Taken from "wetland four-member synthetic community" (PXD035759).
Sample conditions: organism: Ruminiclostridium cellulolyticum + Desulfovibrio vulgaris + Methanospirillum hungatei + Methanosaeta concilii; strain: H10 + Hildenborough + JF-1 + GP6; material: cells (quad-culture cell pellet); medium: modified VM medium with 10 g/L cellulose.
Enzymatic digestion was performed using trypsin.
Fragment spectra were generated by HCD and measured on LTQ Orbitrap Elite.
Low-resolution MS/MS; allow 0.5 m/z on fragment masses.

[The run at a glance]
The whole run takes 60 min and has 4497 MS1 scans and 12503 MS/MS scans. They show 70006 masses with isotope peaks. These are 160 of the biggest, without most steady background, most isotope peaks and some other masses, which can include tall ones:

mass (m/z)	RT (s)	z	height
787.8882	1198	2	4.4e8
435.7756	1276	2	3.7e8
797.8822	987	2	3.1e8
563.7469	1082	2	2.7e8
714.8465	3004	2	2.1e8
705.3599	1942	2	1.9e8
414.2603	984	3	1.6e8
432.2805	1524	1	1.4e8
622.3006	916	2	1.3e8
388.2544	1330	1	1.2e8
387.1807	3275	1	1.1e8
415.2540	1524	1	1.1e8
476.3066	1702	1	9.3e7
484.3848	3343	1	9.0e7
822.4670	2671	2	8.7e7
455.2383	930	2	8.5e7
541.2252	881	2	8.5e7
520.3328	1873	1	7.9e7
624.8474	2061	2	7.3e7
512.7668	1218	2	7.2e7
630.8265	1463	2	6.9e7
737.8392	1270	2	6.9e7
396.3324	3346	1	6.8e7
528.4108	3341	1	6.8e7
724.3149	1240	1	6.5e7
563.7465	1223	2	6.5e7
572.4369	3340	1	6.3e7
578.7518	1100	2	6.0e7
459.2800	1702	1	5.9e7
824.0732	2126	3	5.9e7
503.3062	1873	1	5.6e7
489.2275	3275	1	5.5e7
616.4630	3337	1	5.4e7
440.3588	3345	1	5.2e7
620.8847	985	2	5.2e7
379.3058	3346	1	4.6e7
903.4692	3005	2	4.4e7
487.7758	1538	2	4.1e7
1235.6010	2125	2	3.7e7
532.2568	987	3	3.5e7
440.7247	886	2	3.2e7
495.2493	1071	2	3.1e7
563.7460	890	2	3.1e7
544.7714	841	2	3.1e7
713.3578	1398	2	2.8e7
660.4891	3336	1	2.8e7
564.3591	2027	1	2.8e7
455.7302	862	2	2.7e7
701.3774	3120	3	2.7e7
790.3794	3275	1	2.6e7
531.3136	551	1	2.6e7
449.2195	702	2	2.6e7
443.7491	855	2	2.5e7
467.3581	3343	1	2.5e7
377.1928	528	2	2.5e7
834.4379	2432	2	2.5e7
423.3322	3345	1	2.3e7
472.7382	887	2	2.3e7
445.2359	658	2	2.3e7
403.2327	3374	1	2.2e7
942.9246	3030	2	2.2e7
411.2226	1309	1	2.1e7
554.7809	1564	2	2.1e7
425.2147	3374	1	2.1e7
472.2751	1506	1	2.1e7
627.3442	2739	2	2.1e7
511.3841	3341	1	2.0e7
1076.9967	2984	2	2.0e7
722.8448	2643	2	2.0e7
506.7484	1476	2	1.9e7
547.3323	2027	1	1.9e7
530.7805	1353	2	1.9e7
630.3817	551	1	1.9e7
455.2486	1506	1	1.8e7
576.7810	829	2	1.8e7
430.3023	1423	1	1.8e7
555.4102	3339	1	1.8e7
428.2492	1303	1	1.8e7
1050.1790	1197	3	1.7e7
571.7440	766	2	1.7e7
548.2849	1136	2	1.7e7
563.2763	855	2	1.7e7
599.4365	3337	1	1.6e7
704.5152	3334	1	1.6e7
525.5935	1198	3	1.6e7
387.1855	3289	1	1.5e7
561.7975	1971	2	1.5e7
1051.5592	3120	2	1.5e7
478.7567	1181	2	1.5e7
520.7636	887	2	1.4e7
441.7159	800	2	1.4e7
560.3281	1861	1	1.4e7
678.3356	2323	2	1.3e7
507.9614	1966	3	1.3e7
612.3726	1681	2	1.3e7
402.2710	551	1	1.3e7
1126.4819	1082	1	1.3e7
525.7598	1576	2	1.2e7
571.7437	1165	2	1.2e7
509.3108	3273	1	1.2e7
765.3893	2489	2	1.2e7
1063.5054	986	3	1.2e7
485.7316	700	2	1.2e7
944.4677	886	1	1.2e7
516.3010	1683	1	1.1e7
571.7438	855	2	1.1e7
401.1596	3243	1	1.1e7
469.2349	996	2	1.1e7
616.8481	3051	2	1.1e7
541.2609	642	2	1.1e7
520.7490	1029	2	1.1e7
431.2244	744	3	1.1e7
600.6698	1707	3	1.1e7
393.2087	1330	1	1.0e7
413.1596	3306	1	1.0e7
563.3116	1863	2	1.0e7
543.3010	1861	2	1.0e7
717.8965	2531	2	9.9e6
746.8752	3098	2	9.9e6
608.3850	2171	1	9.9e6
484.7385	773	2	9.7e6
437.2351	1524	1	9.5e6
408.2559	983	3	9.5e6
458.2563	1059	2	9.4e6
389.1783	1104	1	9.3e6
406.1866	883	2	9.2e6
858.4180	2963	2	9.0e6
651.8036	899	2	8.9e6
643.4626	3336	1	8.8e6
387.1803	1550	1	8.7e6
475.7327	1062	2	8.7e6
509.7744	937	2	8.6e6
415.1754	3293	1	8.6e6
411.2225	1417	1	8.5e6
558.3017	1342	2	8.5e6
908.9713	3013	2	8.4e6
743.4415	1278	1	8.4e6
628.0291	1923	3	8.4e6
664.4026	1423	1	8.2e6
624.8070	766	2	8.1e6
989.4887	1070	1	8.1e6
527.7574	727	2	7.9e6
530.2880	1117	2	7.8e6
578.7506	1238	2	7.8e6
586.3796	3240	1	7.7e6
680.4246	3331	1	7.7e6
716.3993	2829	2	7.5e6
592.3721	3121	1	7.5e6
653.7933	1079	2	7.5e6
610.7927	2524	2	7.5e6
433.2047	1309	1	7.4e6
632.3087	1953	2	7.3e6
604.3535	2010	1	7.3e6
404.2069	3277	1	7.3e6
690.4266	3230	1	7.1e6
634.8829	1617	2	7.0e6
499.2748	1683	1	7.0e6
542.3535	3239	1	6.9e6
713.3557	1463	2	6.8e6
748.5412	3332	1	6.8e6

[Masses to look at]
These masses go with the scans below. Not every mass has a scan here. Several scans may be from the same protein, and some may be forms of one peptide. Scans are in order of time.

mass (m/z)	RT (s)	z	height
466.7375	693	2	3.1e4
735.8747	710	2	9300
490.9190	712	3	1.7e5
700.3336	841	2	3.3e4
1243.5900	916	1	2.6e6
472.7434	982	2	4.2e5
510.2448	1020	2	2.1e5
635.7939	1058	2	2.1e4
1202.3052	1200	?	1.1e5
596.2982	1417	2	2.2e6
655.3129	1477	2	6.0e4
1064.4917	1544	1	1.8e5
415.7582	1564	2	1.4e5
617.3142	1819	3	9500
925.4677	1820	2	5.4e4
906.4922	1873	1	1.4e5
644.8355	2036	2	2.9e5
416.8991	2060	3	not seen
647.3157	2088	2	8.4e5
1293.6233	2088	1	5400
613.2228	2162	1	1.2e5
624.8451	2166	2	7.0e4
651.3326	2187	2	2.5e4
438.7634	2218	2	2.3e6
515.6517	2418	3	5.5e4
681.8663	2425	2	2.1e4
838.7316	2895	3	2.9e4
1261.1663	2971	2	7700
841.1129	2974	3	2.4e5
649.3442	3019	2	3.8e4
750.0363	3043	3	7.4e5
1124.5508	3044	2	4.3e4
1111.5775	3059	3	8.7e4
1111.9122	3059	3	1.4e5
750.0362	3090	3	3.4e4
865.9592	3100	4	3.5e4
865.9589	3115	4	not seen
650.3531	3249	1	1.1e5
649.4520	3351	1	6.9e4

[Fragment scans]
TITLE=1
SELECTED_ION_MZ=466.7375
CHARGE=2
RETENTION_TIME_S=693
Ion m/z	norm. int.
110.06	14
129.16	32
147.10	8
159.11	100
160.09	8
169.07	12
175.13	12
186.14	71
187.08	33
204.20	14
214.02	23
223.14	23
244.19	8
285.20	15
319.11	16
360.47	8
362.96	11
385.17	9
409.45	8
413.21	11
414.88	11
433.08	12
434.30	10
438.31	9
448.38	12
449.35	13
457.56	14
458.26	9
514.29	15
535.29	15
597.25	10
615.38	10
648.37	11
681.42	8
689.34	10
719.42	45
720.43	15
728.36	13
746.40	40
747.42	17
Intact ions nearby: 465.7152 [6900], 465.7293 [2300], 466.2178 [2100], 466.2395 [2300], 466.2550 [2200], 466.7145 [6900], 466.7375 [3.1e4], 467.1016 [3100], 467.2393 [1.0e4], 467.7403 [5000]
Ranked matches: {"NVALSEDGK": "almost certain"}
Source protein: Flagellar Assembly Protein A N-terminal region domain-containing protein (Ccel_2021, B8I3M4)
Fragment ions: 129.16 y1-H2O; 147.10 y1; 186.14 a2; 204.20 y2; 214.02 b2; 285.20 b3; 319.11 y3; 360.47 y7++; 448.38 y4; 535.29 y5; 597.25 b6-NH3; 648.37 y6; 719.42 y7; 720.43 y7 isotope

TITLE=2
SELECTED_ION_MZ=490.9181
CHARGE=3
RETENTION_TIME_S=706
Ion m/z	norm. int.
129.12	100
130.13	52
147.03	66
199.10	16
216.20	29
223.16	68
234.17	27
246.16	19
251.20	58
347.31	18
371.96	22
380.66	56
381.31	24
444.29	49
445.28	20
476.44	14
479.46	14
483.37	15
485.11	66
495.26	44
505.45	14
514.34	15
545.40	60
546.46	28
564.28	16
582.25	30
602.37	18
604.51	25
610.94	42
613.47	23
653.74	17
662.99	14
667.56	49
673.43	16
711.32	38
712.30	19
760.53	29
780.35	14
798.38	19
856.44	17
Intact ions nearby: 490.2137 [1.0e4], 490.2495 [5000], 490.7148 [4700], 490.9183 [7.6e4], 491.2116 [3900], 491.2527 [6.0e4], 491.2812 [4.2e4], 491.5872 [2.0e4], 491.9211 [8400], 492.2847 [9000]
Ranked matches: {"HIEDSESKTPTVK": "almost certain"}
Source protein: AMP-dependent synthetase and ligase (Ccel_0494, B8I6I4)
Fragment ions: 129.12 y1-H2O; 147.03 y1; 223.16 a2; 246.16 y2; 251.20 b2; 347.31 y3; 371.96 y7-H2O++; 380.66 y7++; 444.29 y4; 485.11 precursor-H2O+++; 495.26 b4; 505.45 b9-H2O++; 514.34 b9++; 545.40 y5; 564.28 b5-H2O; 582.25 b5; 604.51 b11-H2O++; 610.94 y11++; 613.47 b11++; 662.99 b12++; 667.56 y12++; 673.43 y6; 711.32 b6; 712.30 b6 isotope; 760.53 y7; 780.35 b7-H2O; 798.38 b7

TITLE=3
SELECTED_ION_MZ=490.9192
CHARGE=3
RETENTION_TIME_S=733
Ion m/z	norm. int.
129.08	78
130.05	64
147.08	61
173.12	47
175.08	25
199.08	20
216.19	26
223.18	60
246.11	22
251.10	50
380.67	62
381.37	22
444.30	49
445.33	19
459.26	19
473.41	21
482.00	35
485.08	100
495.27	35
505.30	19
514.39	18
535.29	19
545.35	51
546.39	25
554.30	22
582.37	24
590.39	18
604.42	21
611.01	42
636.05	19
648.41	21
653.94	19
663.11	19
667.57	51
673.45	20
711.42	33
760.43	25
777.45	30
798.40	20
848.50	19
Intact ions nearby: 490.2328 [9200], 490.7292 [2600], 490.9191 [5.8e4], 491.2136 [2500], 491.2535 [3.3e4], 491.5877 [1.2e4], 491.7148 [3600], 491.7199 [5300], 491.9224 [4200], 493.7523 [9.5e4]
The same precursor as scan 2 and at about the same time. The peaks in common include that scan's y2, y4, y5, y6, y7, y7++, y11++ and y12++.
Ranked matches: {"HIEDSESKTPTVK": "almost certain"}
Source protein: AMP-dependent synthetase and ligase (Ccel_0494, B8I6I4)
Fragment ions: 129.08 y1-H2O; 147.08 y1; 223.18 a2; 246.11 y2; 251.10 b2; 380.67 y7++; 444.30 y4; 485.08 precursor-H2O+++; 495.27 b4; 505.30 b9-H2O++; 514.39 b9++; 545.35 y5; 582.37 b5; 604.42 b11-H2O++; 611.01 y11++; 653.94 b12-H2O++; 663.11 b12++; 667.57 y12++; 673.45 y6; 711.42 b6; 760.43 y7; 798.40 b7

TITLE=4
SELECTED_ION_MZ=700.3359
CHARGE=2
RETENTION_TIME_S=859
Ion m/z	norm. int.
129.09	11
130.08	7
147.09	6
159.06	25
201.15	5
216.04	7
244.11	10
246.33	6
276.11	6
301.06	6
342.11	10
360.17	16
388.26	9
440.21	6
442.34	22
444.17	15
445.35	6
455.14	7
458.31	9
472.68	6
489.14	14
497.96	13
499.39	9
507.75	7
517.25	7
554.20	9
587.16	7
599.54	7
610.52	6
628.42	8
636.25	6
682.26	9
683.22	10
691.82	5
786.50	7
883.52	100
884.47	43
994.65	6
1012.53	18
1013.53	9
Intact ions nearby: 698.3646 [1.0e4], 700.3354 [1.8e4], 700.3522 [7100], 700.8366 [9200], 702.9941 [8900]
Ranked matches: {"GSGWQ[+0.9840]PGERPAEK": "almost certain"}
Source protein: Glucanase (Ccel_0732, B8I7V4)
Fragment ions: 129.09 y1-H2O; 147.09 y1; 159.06 Imm-W; 276.11 y2; 360.17 a4; 388.26 b4; 442.34 y8++; 444.17 y4; 445.35 y4 isotope; 497.96 y9-H2O++; 517.25 b5; 628.42 y11++; 786.50 y7; 883.52 y8; 884.47 y8 isotope; 994.65 y9-H2O; 1012.53 y9; 1013.53 y9 isotope

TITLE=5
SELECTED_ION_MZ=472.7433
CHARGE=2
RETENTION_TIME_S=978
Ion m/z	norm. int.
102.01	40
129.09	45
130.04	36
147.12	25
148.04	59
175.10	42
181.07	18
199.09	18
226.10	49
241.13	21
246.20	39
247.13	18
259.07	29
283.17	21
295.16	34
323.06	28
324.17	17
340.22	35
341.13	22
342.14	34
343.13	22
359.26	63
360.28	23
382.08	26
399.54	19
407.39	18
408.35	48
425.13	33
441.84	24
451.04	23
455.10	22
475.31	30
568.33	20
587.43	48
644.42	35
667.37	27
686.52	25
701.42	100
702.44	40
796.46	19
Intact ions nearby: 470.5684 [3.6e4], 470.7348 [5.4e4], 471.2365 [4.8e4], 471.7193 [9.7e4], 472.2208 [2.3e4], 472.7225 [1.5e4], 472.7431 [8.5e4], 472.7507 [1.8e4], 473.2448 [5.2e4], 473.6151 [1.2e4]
Ranked matches: {"ENGGIDLAR": "almost certain"}
Source protein: Chaperone protein DnaK (dnaK, Q72DW8, Nitratidesulfovibrio vulgaris)
Fragment ions: 102.01 a1; 175.10 y1; 226.10 b2-H2O; 246.20 y2; 283.17 b3-H2O; 359.26 y3; 408.35 y8++; 568.33 b6-H2O; 587.43 y5; 644.42 y6; 701.42 y7; 702.44 y7 isotope

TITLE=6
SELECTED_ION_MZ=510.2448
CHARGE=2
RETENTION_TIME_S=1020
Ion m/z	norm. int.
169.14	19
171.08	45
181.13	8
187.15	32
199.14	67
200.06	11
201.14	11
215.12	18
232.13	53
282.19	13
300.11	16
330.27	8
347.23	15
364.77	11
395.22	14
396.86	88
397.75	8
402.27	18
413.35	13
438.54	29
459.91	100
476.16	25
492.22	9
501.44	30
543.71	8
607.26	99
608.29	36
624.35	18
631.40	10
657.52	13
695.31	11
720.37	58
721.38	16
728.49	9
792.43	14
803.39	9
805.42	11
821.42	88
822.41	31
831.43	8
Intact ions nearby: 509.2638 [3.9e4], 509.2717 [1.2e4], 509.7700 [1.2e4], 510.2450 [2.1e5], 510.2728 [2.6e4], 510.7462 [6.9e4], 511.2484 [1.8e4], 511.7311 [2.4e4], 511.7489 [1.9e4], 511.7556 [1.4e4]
Ranked matches: {"TPTLMEDGR": "almost certain"}
Source protein: Flagellar Assembly Protein A N-terminal region domain-containing protein (Ccel_2021, B8I3M4)
Fragment ions: 171.08 a2; 181.13 b2-H2O; 199.14 b2; 215.12 y2-NH3; 232.13 y2; 282.19 b3-H2O; 300.11 b3; 330.27 y3-NH3; 347.23 y3; 395.22 b4-H2O; 413.35 b4; 459.91 y8++; 476.16 y4; 501.44 precursor-H2O++; 607.26 y5; 608.29 y5 isotope; 720.37 y6; 721.38 y6 isotope; 803.39 y7-H2O; 821.42 y7; 822.41 y7 isotope

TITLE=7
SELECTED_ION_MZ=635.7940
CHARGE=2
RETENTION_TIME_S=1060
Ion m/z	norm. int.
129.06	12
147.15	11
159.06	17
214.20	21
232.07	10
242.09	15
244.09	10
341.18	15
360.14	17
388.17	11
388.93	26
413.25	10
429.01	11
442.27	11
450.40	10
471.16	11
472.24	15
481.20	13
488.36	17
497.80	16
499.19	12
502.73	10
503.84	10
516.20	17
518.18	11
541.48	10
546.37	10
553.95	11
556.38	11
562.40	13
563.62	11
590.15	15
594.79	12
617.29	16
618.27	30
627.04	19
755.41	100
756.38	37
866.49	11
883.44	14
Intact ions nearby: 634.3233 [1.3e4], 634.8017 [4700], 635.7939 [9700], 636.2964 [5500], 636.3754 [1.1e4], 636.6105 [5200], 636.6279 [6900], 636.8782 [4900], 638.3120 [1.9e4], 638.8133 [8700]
Ranked matches: {"GSGWQPGERPAE": "highly likely"}
Source protein: Glucanase (Ccel_0732, B8I7V4)
Fragment ions: 159.06 Imm-W; 360.14 a4; 388.17 b4; 442.27 y8++; 472.24 y4; 488.36 a5; 499.19 b5-NH3; 516.20 b5; 627.04 precursor-H2O++; 755.41 y7; 756.38 y7 isotope; 866.49 y8-NH3; 883.44 y8

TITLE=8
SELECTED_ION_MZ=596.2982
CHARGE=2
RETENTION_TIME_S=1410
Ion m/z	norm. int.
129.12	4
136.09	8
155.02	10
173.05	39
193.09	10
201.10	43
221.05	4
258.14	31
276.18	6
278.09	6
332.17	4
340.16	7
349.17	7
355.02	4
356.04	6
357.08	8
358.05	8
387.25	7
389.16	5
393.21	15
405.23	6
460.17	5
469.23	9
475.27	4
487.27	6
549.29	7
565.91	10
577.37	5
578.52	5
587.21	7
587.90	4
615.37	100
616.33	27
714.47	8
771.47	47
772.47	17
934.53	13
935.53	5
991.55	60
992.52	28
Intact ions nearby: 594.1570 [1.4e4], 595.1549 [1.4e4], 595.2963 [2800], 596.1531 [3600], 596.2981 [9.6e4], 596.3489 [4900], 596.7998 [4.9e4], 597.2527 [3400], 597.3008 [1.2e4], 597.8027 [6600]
Ranked matches: {"AQ[+0.9840]GYGVPLEEK": "more likely than not", "AQ[+0.9840]GYGVPIEEK": "less likely"}
These differ only by I and L, which have the same mass.
Source protein: Glucanase (Ccel_0732, B8I7V4)
Fragment ions for the leading candidate: 129.12 y1-H2O; 136.09 Imm-Y; 173.05 a2; 201.10 b2; 258.14 b3; 276.18 y2; 358.05 y6++; 387.25 y3-H2O; 393.21 a4; 405.23 y3; 460.17 b5-H2O; 487.27 y9-H2O++; 549.29 a6; 577.37 b6; 615.37 y5; 616.33 y5 isotope; 714.47 y6; 771.47 y7; 772.47 y7 isotope; 934.53 y8; 935.53 y8 isotope; 991.55 y9; 992.52 y9 isotope

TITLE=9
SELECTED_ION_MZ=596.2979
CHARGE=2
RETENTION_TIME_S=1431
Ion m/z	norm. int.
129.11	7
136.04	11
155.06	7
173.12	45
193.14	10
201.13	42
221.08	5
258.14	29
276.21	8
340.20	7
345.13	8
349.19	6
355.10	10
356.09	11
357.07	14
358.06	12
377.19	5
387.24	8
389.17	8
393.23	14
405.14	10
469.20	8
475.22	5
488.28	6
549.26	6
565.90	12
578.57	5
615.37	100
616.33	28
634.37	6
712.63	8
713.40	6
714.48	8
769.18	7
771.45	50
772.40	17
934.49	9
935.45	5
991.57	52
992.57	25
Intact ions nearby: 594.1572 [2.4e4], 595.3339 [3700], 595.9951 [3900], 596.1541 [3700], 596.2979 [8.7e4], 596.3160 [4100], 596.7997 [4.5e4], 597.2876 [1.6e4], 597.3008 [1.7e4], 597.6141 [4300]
Ranked matches: {"AQ[+0.9840]GYGVPLEEK": "more likely than not", "AQ[+0.9840]GYGVPIEEK": "less likely"}
These differ only by I and L, which have the same mass.
Source protein: Glucanase (Ccel_0732, B8I7V4)
Fragment ions for the leading candidate: 129.11 y1-H2O; 136.04 Imm-Y; 173.12 a2; 201.13 b2; 258.14 b3; 276.21 y2; 377.19 y7-H2O++; 387.24 y3-H2O; 393.23 a4; 405.14 y3; 549.26 a6; 615.37 y5; 616.33 y5 isotope; 714.48 y6; 771.45 y7; 772.40 y7 isotope; 934.49 y8; 935.45 y8 isotope; 991.57 y9; 992.57 y9 isotope

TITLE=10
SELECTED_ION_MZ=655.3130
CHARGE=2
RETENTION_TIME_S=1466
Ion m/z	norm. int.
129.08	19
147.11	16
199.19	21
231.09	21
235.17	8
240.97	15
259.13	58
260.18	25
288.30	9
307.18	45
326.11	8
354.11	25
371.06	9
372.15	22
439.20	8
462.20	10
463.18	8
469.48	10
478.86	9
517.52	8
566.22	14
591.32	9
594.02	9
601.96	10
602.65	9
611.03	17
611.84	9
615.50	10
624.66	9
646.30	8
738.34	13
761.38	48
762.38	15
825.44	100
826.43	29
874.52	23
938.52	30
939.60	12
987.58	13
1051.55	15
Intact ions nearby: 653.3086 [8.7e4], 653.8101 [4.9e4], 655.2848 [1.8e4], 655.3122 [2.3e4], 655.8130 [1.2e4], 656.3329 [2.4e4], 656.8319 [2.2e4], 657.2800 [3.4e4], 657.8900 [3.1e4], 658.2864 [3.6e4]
Ranked matches: {"EELISM[+15.9949]ESDIK": "almost certain"}
Source protein: Flagellar Assembly Protein A N-terminal region domain-containing protein (Ccel_2021, B8I3M4)
Fragment ions: 129.08 y1-H2O; 147.11 y1; 231.09 a2; 259.13 b2; 260.18 y2; 354.11 b3-H2O; 372.15 b3; 462.20 y4; 591.32 y5; 646.30 precursor-H2O++; 738.34 y6; 825.44 y7; 826.43 y7 isotope; 938.52 y8; 939.60 y8 isotope; 1051.55 y9

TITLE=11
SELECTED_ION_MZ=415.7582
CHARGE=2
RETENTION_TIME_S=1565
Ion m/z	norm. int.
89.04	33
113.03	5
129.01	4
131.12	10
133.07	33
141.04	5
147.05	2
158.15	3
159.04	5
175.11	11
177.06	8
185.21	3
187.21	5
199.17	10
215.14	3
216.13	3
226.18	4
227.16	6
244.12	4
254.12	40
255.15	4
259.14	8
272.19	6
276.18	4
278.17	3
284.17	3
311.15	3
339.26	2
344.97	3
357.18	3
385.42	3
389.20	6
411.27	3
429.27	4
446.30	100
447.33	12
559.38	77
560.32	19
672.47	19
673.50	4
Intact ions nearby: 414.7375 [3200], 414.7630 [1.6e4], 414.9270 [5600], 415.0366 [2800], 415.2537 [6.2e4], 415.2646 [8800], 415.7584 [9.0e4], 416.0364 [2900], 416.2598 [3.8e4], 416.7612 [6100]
Ranked matches: {"GTIIGLTR": "about even", "GTILGLTR": "about even"}
These differ only by I and L, which have the same mass.
Source protein: Glycerol kinase (glpK, B8I9D3)
Fragment ions for the leading candidate: 131.12 a2; 141.04 b2-H2O; 158.15 y1-NH3; 159.04 b2; 175.11 y1; 244.12 a3; 254.12 b3-H2O; 259.14 y2-NH3; 272.19 b3; 276.18 y2; 389.20 y3; 429.27 y4-NH3; 446.30 y4; 447.33 y4 isotope; 559.38 y5; 560.32 y5 isotope; 672.47 y6; 673.50 y6 isotope

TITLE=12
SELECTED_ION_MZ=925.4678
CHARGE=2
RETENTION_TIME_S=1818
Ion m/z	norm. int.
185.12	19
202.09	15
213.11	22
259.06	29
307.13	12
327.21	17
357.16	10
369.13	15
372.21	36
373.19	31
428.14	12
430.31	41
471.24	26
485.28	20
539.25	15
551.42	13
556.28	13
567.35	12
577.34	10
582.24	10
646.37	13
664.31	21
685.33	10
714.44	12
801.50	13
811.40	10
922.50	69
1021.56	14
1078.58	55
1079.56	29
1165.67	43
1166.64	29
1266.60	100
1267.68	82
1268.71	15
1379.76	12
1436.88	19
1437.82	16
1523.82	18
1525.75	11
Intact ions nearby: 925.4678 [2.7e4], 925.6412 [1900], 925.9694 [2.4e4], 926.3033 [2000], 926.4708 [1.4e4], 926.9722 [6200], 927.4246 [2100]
Ranked matches: {"LVNSGITSGVGSNSFGPEK": "almost certain"}
Source protein: S-layer domain protein (Ccel_2393, B8I5J0)
Fragment ions: 185.12 a2; 213.11 b2; 259.06 y2-NH3; 327.21 b3; 430.31 y4; 471.24 b5; 556.28 a6; 567.35 b6-NH3; 577.34 y5; 646.37 y6-H2O; 664.31 y6; 685.33 b7; 801.50 a9; 811.40 b9-H2O; 922.50 y9; 1021.56 y10; 1078.58 y11; 1079.56 y11 isotope; 1165.67 y12; 1166.64 y12 isotope; 1266.60 y13; 1267.68 y13 isotope; 1379.76 y14; 1436.88 y15; 1437.82 y15 isotope; 1523.82 y16

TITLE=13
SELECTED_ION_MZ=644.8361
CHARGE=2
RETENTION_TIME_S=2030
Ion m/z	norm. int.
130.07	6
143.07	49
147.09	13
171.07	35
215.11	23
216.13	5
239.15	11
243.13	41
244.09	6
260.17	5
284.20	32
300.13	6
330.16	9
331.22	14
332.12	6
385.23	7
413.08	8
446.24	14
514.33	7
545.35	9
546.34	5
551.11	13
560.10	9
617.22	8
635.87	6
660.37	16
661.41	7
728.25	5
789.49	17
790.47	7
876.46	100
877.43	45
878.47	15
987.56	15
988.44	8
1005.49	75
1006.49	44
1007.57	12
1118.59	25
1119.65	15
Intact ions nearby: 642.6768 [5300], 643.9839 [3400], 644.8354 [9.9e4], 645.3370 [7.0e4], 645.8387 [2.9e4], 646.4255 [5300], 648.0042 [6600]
Ranked matches: {"GLLESEDVDAIK": "almost certain"}
Source protein: Chaperone protein DnaK (dnaK, Q72DW8, Nitratidesulfovibrio vulgaris)
Fragment ions: 130.07 y1-NH3; 143.07 a2; 147.09 y1; 171.07 b2; 243.13 y2-NH3; 260.17 y2; 284.20 b3; 331.22 y3; 385.23 a4; 446.24 y4; 545.35 y5; 560.10 y10++; 635.87 precursor-H2O++; 660.37 y6; 661.41 y6 isotope; 789.49 y7; 790.47 y7 isotope; 876.46 y8; 877.43 y8 isotope; 987.56 y9-H2O; 1005.49 y9; 1006.49 y9 isotope; 1118.59 y10; 1119.65 y10 isotope

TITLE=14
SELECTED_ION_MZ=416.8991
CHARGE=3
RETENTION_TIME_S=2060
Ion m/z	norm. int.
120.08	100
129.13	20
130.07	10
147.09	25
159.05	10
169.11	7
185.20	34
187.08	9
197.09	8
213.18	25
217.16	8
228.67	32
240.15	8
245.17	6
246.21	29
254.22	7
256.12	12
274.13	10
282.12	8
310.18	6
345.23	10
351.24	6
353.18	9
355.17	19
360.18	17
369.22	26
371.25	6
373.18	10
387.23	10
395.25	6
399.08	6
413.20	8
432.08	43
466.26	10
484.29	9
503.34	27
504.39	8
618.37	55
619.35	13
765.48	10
Ranked matches: {"VISSPFDASVVK": "almost certain"}
Source protein: Glucanase (Ccel_0732, B8I7V4)
Fragment ions: 120.08 Imm-F; 129.13 y1-H2O; 147.09 y1; 185.20 a2; 213.18 b2; 246.21 y2; 282.12 b3-H2O; 345.23 y3; 369.22 b4-H2O; 387.23 b4; 432.08 y8++; 466.26 b5-H2O or y9-H2O++; 484.29 b5; 503.34 y5; 504.39 y5 isotope; 618.37 y6; 619.35 y6 isotope; 765.48 y7

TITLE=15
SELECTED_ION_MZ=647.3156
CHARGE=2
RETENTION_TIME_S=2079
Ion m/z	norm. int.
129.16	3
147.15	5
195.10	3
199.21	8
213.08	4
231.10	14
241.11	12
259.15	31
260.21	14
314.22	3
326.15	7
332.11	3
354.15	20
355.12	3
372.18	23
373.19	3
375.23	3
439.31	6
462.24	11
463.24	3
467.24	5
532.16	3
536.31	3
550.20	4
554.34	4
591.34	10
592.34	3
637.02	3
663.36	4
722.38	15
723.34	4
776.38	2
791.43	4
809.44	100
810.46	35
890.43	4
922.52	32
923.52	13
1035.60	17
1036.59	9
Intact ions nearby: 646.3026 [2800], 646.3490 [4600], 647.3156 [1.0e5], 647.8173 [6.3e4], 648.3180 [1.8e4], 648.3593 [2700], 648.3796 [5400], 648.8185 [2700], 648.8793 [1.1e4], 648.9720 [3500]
Relative to scan 10, the neutral mass is about 15.99 Da lighter. The peaks in common include scan 10's b2, b3, y1, y2, y4 and y5. Moved by the same mass: scan 10's y6 to 722.38, y7 to 809.44, y8 to 922.52, y9 to 1035.60.
Ranked matches: {"EELISMESDIK": "almost certain"}
Source protein: Flagellar Assembly Protein A N-terminal region domain-containing protein (Ccel_2021, B8I3M4)
Fragment ions: 129.16 y1-H2O; 147.15 y1; 231.10 a2; 241.11 b2-H2O; 259.15 b2; 260.21 y2; 354.15 b3-H2O; 355.12 b3-H2O isotope; 372.18 b3; 373.19 b3 isotope; 375.23 y3; 462.24 y4; 463.24 y4 isotope; 467.24 b4-H2O; 554.34 b5-H2O; 591.34 y5; 592.34 y5 isotope; 722.38 y6; 723.34 y6 isotope; 791.43 y7-H2O; 809.44 y7; 810.46 y7 isotope; 922.52 y8; 923.52 y8 isotope; 1035.60 y9; 1036.59 y9 isotope

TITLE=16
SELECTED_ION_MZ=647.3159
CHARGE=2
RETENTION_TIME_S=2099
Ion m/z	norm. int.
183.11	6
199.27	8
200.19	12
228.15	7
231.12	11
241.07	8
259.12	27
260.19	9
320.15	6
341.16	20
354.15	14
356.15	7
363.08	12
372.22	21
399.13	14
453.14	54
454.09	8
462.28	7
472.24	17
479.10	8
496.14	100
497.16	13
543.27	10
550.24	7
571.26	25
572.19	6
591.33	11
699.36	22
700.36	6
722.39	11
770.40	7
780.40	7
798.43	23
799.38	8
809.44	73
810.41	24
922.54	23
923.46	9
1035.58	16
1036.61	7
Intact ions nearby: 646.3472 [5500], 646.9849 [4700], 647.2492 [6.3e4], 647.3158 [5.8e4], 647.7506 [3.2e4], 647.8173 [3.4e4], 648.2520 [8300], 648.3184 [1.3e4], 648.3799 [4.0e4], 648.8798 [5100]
Same precursor as scan 15 and at about the same time. Recurring here: scan 15's b3, y2, y4, y5, y6, y7, y8 and y9.
Ranked matches: {"EELISMESDIK": "almost certain"}
Source protein: Flagellar Assembly Protein A N-terminal region domain-containing protein (Ccel_2021, B8I3M4)
Fragment ions: 231.12 a2; 241.07 b2-H2O; 259.12 b2; 260.19 y2; 354.15 b3-H2O; 372.22 b3; 462.28 y4; 591.33 y5; 722.39 y6; 809.44 y7; 810.41 y7 isotope; 922.54 y8; 923.46 y8 isotope; 1035.58 y9; 1036.61 y9 isotope

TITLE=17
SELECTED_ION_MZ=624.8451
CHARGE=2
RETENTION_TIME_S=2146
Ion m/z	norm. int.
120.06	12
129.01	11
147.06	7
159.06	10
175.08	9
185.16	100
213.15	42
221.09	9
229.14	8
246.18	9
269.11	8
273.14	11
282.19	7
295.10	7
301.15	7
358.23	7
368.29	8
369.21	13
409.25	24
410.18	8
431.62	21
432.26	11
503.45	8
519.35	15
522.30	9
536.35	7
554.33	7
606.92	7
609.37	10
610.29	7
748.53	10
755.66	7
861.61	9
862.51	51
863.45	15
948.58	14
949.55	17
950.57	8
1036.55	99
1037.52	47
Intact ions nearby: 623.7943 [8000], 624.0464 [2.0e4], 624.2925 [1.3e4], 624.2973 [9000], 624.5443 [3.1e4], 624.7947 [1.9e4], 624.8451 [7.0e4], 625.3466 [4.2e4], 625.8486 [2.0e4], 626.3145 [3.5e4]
The same neutral mass as scan 14, at another charge. The peaks in common include that scan's b2, y1, y2, y5 and y8++.
Ranked matches: {"VISSPFDASVVK": "almost certain"}
Source protein: Glucanase (Ccel_0732, B8I7V4)
Fragment ions: 120.06 Imm-F; 147.06 y1; 185.16 a2; 213.15 b2; 229.14 y2-NH3; 246.18 y2; 282.19 b3-H2O; 369.21 b4-H2O; 431.62 y8++; 432.26 y4; 503.45 y5; 862.51 y8; 863.45 y8 isotope; 949.55 y9; 950.57 y9 isotope; 1036.55 y10; 1037.52 y10 isotope

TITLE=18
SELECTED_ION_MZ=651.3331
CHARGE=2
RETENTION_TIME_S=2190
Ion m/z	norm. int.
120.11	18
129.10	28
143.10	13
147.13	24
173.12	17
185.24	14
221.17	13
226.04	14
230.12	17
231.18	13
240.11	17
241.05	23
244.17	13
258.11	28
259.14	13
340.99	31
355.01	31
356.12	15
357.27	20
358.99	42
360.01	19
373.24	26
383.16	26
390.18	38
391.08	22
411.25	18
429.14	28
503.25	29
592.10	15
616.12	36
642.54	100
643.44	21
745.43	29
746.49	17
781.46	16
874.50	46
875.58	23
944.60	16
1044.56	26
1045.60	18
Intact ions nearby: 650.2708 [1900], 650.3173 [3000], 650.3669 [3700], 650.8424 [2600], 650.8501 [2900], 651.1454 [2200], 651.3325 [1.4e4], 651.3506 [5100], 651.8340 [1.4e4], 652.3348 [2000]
Ranked matches: {"QEGLEELINEK": "almost certain"}
Source protein: Glycerol kinase (glpK, B8I9D3)
Fragment ions: 129.10 y1-H2O; 147.13 y1; 230.12 a2; 240.11 b2-H2O; 241.05 b2-NH3; 258.11 b2; 373.24 y6++ or y3-NH3; 390.18 y3; 411.25 b4-NH3; 503.25 y4; 642.54 precursor-H2O++; 745.43 y6; 746.49 y6 isotope; 781.46 b7-H2O; 874.50 y7; 875.58 y7 isotope; 1044.56 y9; 1045.60 y9 isotope

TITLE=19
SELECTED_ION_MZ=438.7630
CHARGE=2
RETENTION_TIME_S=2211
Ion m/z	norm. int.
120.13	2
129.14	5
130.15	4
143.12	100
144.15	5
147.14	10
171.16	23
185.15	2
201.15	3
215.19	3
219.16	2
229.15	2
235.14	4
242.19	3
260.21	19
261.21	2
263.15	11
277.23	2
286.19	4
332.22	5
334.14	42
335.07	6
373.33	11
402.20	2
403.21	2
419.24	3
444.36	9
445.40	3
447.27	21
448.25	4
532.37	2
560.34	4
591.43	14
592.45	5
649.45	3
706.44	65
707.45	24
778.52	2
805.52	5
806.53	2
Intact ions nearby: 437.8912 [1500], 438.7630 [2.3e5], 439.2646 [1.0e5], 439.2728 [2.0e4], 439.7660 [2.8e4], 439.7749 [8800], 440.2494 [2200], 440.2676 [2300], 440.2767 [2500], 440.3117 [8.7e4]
Ranked matches: {"AVDFALLK": "more likely than not", "AVDFAILK": "less likely"}
These differ only by I and L, which have the same mass.
Source protein: Glucanase (Ccel_0732, B8I7V4)
Fragment ions for the leading candidate: 120.13 Imm-F; 129.14 y1-H2O; 143.12 a2; 147.14 y1; 171.16 b2; 242.19 y2-H2O; 260.21 y2; 286.19 b3; 373.33 y3; 444.36 y4; 445.40 y4 isotope; 591.43 y5; 592.45 y5 isotope; 706.44 y6; 707.45 y6 isotope; 805.52 y7; 806.53 y7 isotope

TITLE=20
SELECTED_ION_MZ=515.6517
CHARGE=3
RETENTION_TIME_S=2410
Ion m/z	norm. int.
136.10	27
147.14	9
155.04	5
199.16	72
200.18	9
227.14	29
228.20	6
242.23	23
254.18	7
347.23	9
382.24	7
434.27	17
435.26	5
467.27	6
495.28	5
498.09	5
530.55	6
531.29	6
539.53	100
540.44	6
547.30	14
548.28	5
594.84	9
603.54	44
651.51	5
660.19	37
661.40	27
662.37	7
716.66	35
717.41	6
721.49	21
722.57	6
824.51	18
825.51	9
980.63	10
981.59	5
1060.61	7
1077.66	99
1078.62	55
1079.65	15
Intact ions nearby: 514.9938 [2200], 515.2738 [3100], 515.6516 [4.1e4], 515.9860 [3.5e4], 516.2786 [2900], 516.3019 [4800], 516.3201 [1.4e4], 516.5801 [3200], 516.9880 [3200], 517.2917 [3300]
Ranked matches: {"ILLKPGVYNLSSIK": "almost certain"}
Source protein: S-layer domain protein (Ccel_2393, B8I5J0)
Fragment ions: 136.10 Imm-Y; 147.14 y1; 199.16 a2; 227.14 b2; 242.23 y2-H2O; 347.23 y3; 434.27 y4; 435.26 y4 isotope; 539.53 y10++; 547.30 y5; 548.28 y5 isotope; 594.84 y11-NH3++ or y11-H2O++; 603.54 y11++; 660.19 y12++; 661.40 y6; 662.37 y6 isotope; 716.66 y13++; 721.49 b7; 722.57 b7 isotope; 824.51 y7; 825.51 y7 isotope; 980.63 y9 or b9-H2O; 1060.61 y10-NH3; 1077.66 y10; 1078.62 y10 isotope

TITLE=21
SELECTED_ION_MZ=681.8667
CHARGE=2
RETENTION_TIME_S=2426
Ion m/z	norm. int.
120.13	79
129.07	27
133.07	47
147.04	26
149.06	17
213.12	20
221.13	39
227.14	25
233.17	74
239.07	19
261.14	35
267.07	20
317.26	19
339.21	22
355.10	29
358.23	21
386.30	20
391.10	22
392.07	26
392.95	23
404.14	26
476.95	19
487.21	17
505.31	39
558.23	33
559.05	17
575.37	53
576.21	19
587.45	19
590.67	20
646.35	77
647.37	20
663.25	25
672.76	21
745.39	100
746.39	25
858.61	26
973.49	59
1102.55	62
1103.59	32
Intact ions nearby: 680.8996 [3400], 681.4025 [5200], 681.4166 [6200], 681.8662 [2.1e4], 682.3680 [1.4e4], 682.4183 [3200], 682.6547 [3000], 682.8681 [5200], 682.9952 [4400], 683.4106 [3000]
Ranked matches: {"LFEDIVAGNSGLK": "almost certain"}
Source protein: Alcohol dehydrogenase GroES domain protein (Ccel_0953, B8I956)
Fragment ions: 120.13 Imm-F; 129.07 y1-H2O; 147.04 y1; 233.17 a2; 261.14 b2; 317.26 y3; 386.30 y4-H2O; 404.14 y4; 487.21 b4-H2O or y10++; 505.31 b4; 575.37 y6; 576.21 y6 isotope; 646.35 y7; 647.37 y7 isotope; 672.76 precursor-H2O++; 745.39 y8; 746.39 y8 isotope; 858.61 y9; 973.49 y10; 1102.55 y11

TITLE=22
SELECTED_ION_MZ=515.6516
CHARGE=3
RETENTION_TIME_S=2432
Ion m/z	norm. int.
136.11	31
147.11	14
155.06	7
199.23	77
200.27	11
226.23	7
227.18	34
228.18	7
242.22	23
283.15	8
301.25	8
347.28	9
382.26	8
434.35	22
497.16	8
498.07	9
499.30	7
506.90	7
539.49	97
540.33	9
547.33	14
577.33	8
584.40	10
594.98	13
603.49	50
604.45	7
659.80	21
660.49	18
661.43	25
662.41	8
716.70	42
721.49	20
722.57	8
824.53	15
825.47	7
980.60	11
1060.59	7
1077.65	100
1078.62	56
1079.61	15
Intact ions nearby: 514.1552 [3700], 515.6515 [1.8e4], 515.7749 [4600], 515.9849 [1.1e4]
Same precursor as scan 20 and at about the same time. Recurring here: scan 20's y5, y6, y7, y10, y10++, y11++, y12++ and y13++.
Ranked matches: {"ILLKPGVYNLSSIK": "almost certain"}
Source protein: S-layer domain protein (Ccel_2393, B8I5J0)
Fragment ions: 136.11 Imm-Y; 147.11 y1; 199.23 a2; 227.18 b2; 242.22 y2-H2O; 283.15 b5++; 347.28 y3; 434.35 y4; 539.49 y10++; 547.33 y5; 603.49 y11++; 659.80 y12++; 661.43 y6; 662.41 y6 isotope; 716.70 y13++; 721.49 b7; 722.57 b7 isotope; 824.53 y7; 825.47 y7 isotope; 980.60 y9; 1060.59 y10-NH3; 1077.65 y10; 1078.62 y10 isotope

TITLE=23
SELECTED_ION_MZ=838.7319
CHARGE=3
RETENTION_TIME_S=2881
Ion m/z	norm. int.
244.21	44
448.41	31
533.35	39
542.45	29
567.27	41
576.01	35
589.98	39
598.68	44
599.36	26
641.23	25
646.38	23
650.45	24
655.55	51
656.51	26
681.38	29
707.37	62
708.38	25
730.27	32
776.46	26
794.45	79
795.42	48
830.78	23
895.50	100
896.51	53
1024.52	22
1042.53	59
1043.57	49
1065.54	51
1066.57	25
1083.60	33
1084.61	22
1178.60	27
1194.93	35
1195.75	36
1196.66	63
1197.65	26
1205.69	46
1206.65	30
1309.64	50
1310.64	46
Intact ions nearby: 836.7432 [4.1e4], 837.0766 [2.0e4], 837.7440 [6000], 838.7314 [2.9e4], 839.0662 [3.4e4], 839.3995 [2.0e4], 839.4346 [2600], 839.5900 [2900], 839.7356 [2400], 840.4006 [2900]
Ranked matches: {"GDLGSHNSDISLLYFTSGTTGM[+15.9949]PK": "almost certain"}
Source protein: AMP-dependent synthetase and ligase (Ccel_0494, B8I6I4)
Fragment ions: 244.21 y2; 448.41 y4 or y9++; 542.45 b11++; 567.27 b6; 589.98 b12-H2O++; 598.68 b12++; 646.38 b13-H2O++; 650.45 y6; 655.55 b13++; 681.38 b7; 707.37 y7; 708.38 y7 isotope; 776.46 y8-H2O; 794.45 y8; 795.42 y8 isotope; 895.50 y9; 896.51 y9 isotope; 1024.52 y10-H2O; 1042.53 y10; 1043.57 y10 isotope; 1065.54 b11-H2O; 1066.57 b11-H2O isotope; 1083.60 b11; 1084.61 b11 isotope; 1178.60 b12-H2O; 1196.66 b12; 1197.65 b12 isotope; 1205.69 y11; 1206.65 y11 isotope; 1309.64 b13; 1310.64 b13 isotope

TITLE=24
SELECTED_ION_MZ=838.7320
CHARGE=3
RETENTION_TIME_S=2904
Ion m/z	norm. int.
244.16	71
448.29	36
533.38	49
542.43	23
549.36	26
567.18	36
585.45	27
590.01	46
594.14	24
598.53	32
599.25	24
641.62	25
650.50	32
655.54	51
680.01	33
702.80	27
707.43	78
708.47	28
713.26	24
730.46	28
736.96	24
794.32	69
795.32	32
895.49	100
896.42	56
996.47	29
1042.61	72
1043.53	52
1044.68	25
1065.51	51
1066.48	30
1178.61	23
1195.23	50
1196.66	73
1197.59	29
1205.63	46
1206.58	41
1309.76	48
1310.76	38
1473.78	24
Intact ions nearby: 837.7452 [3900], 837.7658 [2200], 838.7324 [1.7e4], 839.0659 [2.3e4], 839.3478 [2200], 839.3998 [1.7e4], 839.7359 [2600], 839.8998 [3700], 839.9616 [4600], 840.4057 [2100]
Same precursor as scan 23 and at about the same time. The peaks in common include scan 23's b13++, y2, y6, y7, y8, y9, y10 and y11.
Ranked matches: {"GDLGSHNSDISLLYFTSGTTGM[+15.9949]PK": "almost certain"}
Source protein: AMP-dependent synthetase and ligase (Ccel_0494, B8I6I4)
Fragment ions: 244.16 y2; 448.29 y4; 542.43 b11++; 549.36 y5; 567.18 b6; 590.01 b12-H2O++; 599.25 b12++; 650.50 y6; 655.54 b13++; 707.43 y7; 708.47 y7 isotope; 736.96 b14++; 794.32 y8; 795.32 y8 isotope; 895.49 y9; 896.42 y9 isotope; 996.47 b10; 1042.61 y10; 1043.53 y10 isotope; 1065.51 b11-H2O; 1066.48 b11-H2O isotope; 1178.61 b12-H2O; 1196.66 b12; 1197.59 b12 isotope; 1205.63 y11; 1206.58 y11 isotope; 1309.76 b13; 1310.76 b13 isotope

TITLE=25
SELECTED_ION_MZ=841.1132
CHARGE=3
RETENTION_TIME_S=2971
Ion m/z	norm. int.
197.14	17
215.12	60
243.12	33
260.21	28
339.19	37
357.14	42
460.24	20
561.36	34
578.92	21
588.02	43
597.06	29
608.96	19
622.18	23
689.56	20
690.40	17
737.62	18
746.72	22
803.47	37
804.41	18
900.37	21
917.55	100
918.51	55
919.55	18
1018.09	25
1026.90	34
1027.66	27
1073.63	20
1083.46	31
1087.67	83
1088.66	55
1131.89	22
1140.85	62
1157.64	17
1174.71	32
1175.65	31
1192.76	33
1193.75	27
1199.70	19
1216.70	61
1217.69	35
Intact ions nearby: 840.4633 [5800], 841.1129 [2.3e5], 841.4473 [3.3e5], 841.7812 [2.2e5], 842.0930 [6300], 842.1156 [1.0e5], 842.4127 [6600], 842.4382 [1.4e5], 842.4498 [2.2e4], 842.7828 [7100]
Ranked matches: {"ELNLSGIHNLTIEGINNQTAEIK": "almost certain"}
Source protein: S-layer domain protein (Ccel_2393, B8I5J0)
Fragment ions: 215.12 a2; 243.12 b2; 260.21 y2; 339.19 b3-H2O; 357.14 b3; 460.24 y4; 561.36 y5; 588.02 b11-H2O++; 597.06 b11++; 608.96 y11++; 689.56 y6; 737.62 b14-H2O++; 746.72 b14++; 803.47 y7; 804.41 y7 isotope; 917.55 y8; 918.51 y8 isotope; 1026.90 y19++; 1073.63 b10-H2O; 1083.46 y20++; 1087.67 y10; 1088.66 y10 isotope; 1131.89 b21++; 1174.71 b11-H2O; 1192.76 b11; 1193.75 b11 isotope; 1216.70 y11; 1217.69 y11 isotope

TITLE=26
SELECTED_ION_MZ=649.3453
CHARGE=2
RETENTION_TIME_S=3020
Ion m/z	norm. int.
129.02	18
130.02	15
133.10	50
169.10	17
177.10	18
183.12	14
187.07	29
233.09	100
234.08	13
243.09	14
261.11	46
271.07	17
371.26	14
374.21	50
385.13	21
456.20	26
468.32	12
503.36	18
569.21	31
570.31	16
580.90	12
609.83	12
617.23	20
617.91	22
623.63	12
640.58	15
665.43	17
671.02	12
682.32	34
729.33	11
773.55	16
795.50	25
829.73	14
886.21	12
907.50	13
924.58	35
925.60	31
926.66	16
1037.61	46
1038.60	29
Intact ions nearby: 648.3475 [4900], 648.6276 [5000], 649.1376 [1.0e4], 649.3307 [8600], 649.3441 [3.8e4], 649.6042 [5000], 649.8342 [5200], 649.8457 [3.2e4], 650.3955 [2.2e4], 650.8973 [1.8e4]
Ranked matches: {"M[+15.9949]ILELLLANHD": "almost certain"}
Source protein: Hydrogenase, Fe-only (Ccel_2303, B8I4Y6)
Fragment ions: 233.09 a2; 243.09 b2-H2O; 261.11 b2; 271.07 y2; 374.21 b3; 385.13 y3; 456.20 y4; 503.36 b4; 569.21 y5; 640.58 precursor-H2O++; 682.32 y6; 729.33 b6; 795.50 y7; 907.50 y8-NH3; 924.58 y8; 1037.61 y9; 1038.60 y9 isotope

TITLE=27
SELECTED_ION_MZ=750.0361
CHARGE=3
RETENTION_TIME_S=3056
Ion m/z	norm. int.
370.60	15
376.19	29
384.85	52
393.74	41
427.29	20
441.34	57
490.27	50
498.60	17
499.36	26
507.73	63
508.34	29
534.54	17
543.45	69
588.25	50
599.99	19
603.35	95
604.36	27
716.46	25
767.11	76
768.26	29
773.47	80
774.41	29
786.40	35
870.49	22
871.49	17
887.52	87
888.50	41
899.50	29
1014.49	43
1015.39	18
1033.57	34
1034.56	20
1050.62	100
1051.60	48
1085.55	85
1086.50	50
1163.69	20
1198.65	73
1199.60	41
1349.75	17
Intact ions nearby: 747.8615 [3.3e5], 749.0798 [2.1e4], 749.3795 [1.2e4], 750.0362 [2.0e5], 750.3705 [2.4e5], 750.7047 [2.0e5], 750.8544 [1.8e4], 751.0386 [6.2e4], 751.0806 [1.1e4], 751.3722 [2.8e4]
Ranked matches: {"RSDDNPTIDALYNGILNSNR": "almost certain"}
Source protein: Hydrogenase, Fe-only (Ccel_2303, B8I4Y6)
Fragment ions: 376.19 y3; 393.74 b7++; 490.27 y4; 507.73 b9++; 534.54 b10-H2O++; 543.45 b10++; 588.25 b5; 599.99 b11++; 603.35 y5; 604.36 y5 isotope; 716.46 y6; 767.11 b14++; 773.47 y7; 774.41 y7 isotope; 786.40 b7; 870.49 y8-NH3; 887.52 y8; 888.50 y8 isotope; 899.50 b8; 1014.49 b9; 1015.39 b9 isotope; 1033.57 y9-NH3; 1034.56 y9-NH3 isotope; 1050.62 y9; 1051.60 y9 isotope; 1085.55 b10; 1086.50 b10 isotope; 1163.69 y10; 1198.65 b11; 1199.60 b11 isotope; 1349.75 y12

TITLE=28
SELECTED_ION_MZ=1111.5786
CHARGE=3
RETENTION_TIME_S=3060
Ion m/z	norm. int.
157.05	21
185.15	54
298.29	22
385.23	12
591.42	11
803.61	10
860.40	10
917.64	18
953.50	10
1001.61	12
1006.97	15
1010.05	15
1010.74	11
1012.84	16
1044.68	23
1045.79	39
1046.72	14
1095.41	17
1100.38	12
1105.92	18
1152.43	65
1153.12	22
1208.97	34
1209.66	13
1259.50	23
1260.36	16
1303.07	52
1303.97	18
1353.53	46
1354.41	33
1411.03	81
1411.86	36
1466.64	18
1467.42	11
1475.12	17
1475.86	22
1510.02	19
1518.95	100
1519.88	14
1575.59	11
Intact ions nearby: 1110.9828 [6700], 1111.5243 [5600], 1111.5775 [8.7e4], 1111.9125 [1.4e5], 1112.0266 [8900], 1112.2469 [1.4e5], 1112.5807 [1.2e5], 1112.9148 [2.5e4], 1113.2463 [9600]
Ranked matches: {"ALLSQDTSTINVANADINKDGSIDAVDFALLK": "almost certain"}
Source protein: Glucanase (Ccel_0732, B8I7V4)
Fragment ions: 157.05 a2; 185.15 b2; 298.29 b3; 385.23 b4; 591.42 y5; 803.61 y15++; 860.40 y16++; 917.64 y17++ or b9; 953.50 y18++; 1010.05 y19++; 1012.84 y29+++; 1045.79 y20++; 1095.41 y21++; 1105.92 precursor-H2O+++; 1152.43 y22++; 1208.97 y23++; 1259.50 y24++; 1303.07 y25++; 1353.53 y26++; 1411.03 y27++; 1475.12 y28++

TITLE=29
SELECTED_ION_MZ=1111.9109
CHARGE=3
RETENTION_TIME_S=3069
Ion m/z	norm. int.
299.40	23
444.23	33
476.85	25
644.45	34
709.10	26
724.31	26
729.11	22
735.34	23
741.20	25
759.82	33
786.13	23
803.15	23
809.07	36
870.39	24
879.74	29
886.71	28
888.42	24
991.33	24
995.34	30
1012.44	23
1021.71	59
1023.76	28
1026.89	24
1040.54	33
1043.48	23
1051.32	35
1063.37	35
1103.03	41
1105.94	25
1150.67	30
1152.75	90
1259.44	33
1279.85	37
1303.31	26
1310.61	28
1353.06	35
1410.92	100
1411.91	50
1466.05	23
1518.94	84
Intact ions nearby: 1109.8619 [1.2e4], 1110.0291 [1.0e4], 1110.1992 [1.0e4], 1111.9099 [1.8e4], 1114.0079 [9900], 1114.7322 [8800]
Ranked matches: {"ALLSQDTSTINVANADINKDGSIDAVDFALLK at M+1": "less likely", "ALLSQDTSTINVAN[+0.9840]ADINKDGSIDAVDFALLK": "less likely", "ALLSQDTSTIN[+0.9840]VANADINKDGSIDAVDFALLK": "less likely", "ALLSQDTSTINVANADIN[+0.9840]KDGSIDAVDFALLK": "less likely"}
Source protein: Glucanase (Ccel_0732, B8I7V4), if the peptide is right
Fragment ions for the leading candidate: 444.23 y4; 991.33 y9; 1012.44 b10-H2O; 1043.48 b20++; 1259.44 y24++; 1353.06 y26++; 1410.92 y27++; 1466.05 y28-H2O++ or y28-NH3++

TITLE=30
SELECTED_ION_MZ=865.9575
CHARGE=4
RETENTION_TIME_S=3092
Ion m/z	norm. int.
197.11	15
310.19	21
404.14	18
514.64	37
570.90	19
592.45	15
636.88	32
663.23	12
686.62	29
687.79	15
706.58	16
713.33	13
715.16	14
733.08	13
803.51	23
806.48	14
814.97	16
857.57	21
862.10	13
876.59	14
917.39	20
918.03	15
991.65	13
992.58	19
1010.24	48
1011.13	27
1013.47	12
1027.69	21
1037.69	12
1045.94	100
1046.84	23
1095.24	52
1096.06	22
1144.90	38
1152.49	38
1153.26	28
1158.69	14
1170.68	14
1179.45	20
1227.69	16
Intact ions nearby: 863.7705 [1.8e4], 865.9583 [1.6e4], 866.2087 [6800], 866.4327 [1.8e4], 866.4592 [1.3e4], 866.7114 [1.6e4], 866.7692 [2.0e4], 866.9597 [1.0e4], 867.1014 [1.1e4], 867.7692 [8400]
Compared with scan 28, this peptide measures about 128.09 Da heavier. Shared peaks include scan 28's y15++, y19++, y20++, y21++ and y22++.
Ranked matches: {"KALLSQDTSTINVANADINKDGSIDAVDFALLK": "highly likely"}
Source protein: Glucanase (Ccel_0732, B8I7V4)
Fragment ions: 636.88 b12++; 686.62 b13++; 706.58 y6; 803.51 y15++; 857.57 b8; 876.59 y8; 991.65 y9; 1010.24 y19++; 1027.69 b10-H2O; 1045.94 y20++; 1095.24 y21++; 1152.49 y22++; 1158.69 b11; 1179.45 b23++

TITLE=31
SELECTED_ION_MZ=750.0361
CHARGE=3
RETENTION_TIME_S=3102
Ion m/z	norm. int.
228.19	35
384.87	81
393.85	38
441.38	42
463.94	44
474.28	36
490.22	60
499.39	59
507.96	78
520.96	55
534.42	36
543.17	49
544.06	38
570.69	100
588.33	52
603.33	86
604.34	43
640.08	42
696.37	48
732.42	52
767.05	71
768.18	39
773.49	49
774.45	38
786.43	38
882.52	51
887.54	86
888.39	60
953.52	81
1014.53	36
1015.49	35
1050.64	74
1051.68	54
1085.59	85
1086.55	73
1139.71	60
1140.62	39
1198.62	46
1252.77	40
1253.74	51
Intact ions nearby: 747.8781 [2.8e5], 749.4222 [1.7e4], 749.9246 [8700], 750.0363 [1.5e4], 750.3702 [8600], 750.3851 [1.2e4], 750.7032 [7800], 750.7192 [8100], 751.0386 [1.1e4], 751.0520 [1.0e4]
Same precursor as scan 27. Shared peaks include that scan's b10++, b11, b14++, y4, y5, y7, y8 and y9.
Ranked matches: {"RSDDNPTIDALYNGILNSNR": "almost certain"}
Source protein: Hydrogenase, Fe-only (Ccel_2303, B8I4Y6)
Fragment ions: 393.85 b7++; 474.28 b4; 490.22 y4; 507.96 b9++; 543.17 b10++; 588.33 b5; 603.33 y5; 604.34 y5 isotope; 767.05 b14++; 773.49 y7; 786.43 b7; 887.54 y8; 888.39 y8 isotope; 1014.53 b9; 1050.64 y9; 1051.68 y9 isotope; 1085.59 b10; 1086.55 b10 isotope; 1198.62 b11

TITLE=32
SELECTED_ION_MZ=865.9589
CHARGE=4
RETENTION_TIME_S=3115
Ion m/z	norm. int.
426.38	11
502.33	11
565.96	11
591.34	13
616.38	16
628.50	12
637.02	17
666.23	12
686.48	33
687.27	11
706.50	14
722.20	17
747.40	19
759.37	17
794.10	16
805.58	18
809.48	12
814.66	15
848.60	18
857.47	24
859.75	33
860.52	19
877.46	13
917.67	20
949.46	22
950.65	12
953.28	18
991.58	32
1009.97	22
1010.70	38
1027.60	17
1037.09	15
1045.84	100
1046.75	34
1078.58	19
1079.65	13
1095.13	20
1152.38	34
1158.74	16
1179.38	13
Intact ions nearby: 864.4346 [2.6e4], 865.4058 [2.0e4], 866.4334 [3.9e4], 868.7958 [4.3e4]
Same precursor as scan 30 and at about the same time. Shared peaks include scan 30's b13++, b23++, y6, y9, y19++, y20++, y21++ and y22++.
Ranked matches: {"KALLSQDTSTINVANADINKDGSIDAVDFALLK": "highly likely"}
Source protein: Glucanase (Ccel_0732, B8I7V4)
Fragment ions: 426.38 b4; 591.34 y5; 637.02 b12++; 686.48 b13++; 706.50 y6; 722.20 b14++; 805.58 y7; 814.66 b16++; 857.47 b8; 917.67 y17++; 953.28 y18++; 991.58 y9; 1009.97 y19++; 1027.60 b10-H2O; 1045.84 y20++; 1095.13 y21++; 1152.38 y22++; 1158.74 b11; 1179.38 b23++

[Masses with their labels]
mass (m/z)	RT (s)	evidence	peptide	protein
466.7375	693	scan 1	NVALSEDGK	Flagellar Assembly Protein A N-terminal region domain-containing protein (B8I3M4)
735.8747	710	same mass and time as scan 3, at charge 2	HIEDSESKTPTVK	AMP-dependent synthetase and ligase (B8I6I4)
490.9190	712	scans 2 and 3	HIEDSESKTPTVK	AMP-dependent synthetase and ligase (B8I6I4)
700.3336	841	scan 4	GSGWQ[+0.9840]PGERPAEK	Glucanase (B8I7V4)
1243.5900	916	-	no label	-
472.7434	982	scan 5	ENGGIDLAR	dnaK
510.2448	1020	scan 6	TPTLMEDGR	Flagellar Assembly Protein A N-terminal region domain-containing protein (B8I3M4)
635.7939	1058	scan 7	GSGWQPGERPAE	Glucanase (B8I7V4)
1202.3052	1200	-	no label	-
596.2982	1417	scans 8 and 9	AQ[+0.9840]GYGVPLEEK (I or L uncertain)	Glucanase (B8I7V4)
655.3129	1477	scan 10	EELISM[+15.9949]ESDIK	Flagellar Assembly Protein A N-terminal region domain-containing protein (B8I3M4)
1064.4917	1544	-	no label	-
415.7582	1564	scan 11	GTIIGLTR (I or L uncertain)	glpK
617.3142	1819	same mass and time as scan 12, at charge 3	LVNSGITSGVGSNSFGPEK	S-layer domain protein (B8I5J0)
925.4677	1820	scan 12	LVNSGITSGVGSNSFGPEK	S-layer domain protein (B8I5J0)
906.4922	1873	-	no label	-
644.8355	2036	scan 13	GLLESEDVDAIK	dnaK
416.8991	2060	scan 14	VISSPFDASVVK	Glucanase (B8I7V4)
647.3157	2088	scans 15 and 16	EELISMESDIK	Flagellar Assembly Protein A N-terminal region domain-containing protein (B8I3M4)
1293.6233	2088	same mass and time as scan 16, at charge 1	EELISMESDIK	Flagellar Assembly Protein A N-terminal region domain-containing protein (B8I3M4)
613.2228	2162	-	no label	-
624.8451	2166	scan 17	VISSPFDASVVK	Glucanase (B8I7V4)
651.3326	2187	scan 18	QEGLEELINEK	glpK
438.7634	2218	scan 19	AVDFALLK (I or L uncertain)	Glucanase (B8I7V4)
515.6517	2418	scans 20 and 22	ILLKPGVYNLSSIK	S-layer domain protein (B8I5J0)
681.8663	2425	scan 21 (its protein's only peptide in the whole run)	LFEDIVAGNSGLK	Alcohol dehydrogenase GroES domain protein (B8I956) (rests on one peptide)
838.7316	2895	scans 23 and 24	GDLGSHNSDISLLYFTSGTTGM[+15.9949]PK	AMP-dependent synthetase and ligase (B8I6I4)
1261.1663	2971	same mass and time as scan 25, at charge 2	ELNLSGIHNLTIEGINNQTAEIK	S-layer domain protein (B8I5J0)
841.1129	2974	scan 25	ELNLSGIHNLTIEGINNQTAEIK	S-layer domain protein (B8I5J0)
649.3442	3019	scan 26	M[+15.9949]ILELLLANHD	Hydrogenase, Fe-only (B8I4Y6)
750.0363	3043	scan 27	RSDDNPTIDALYNGILNSNR	Hydrogenase, Fe-only (B8I4Y6)
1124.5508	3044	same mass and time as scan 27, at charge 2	RSDDNPTIDALYNGILNSNR	Hydrogenase, Fe-only (B8I4Y6)
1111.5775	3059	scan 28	ALLSQDTSTINVANADINKDGSIDAVDFALLK	Glucanase (B8I7V4)
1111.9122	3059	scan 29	ALLSQDTSTINVANADINKDGSIDAVDFALLK at M+1 (only a guess)	Glucanase (B8I7V4), if the peptide is right
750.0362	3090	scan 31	RSDDNPTIDALYNGILNSNR	Hydrogenase, Fe-only (B8I4Y6)
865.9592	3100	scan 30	KALLSQDTSTINVANADINKDGSIDAVDFALLK	Glucanase (B8I7V4)
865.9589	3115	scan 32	KALLSQDTSTINVANADINKDGSIDAVDFALLK	Glucanase (B8I7V4)
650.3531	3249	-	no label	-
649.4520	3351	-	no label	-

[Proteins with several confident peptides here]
- Scans 1, 6, 10, 15 and 16: 3 peptides of Flagellar Assembly Protein A N-terminal region domain-containing protein (Ccel_2021, B8I3M4). These scans cover residues 96-104, 157-165 and 347-357 of its 463 residues.
- Scans 2, 3, 23 and 24: 2 peptides of AMP-dependent synthetase and ligase (Ccel_0494, B8I6I4). These scans cover residues 147-159 and 190-213 of its 552 residues.
- Scans 4, 7, 8, 9, 14, 17, 19, 28, 30 and 32: 7 peptides of Glucanase (Ccel_0732, B8I7V4). These scans cover residues 642-664, 767-779 and 844-876 of its 885 residues. Scan 29 may belong here too.
- Scans 5 and 13: 2 peptides of Chaperone protein DnaK (dnaK, Q72DW8, Nitratidesulfovibrio vulgaris). These scans cover residues 241-249 and 569-580 of its 636 residues.
- Scans 11 and 18: 2 peptides of Glycerol kinase (glpK, B8I9D3). These scans cover residues 118-128 and 364-371 of its 501 residues.
- Scans 12, 20, 22 and 25: 3 peptides of S-layer domain protein (Ccel_2393, B8I5J0). These scans cover residues 48-66, 251-264 and 283-305 of its 522 residues.
- Scans 26, 27 and 31: 2 peptides of Hydrogenase, Fe-only (Ccel_2303, B8I4Y6). These scans cover residues 84-94 and 534-553 of its 562 residues.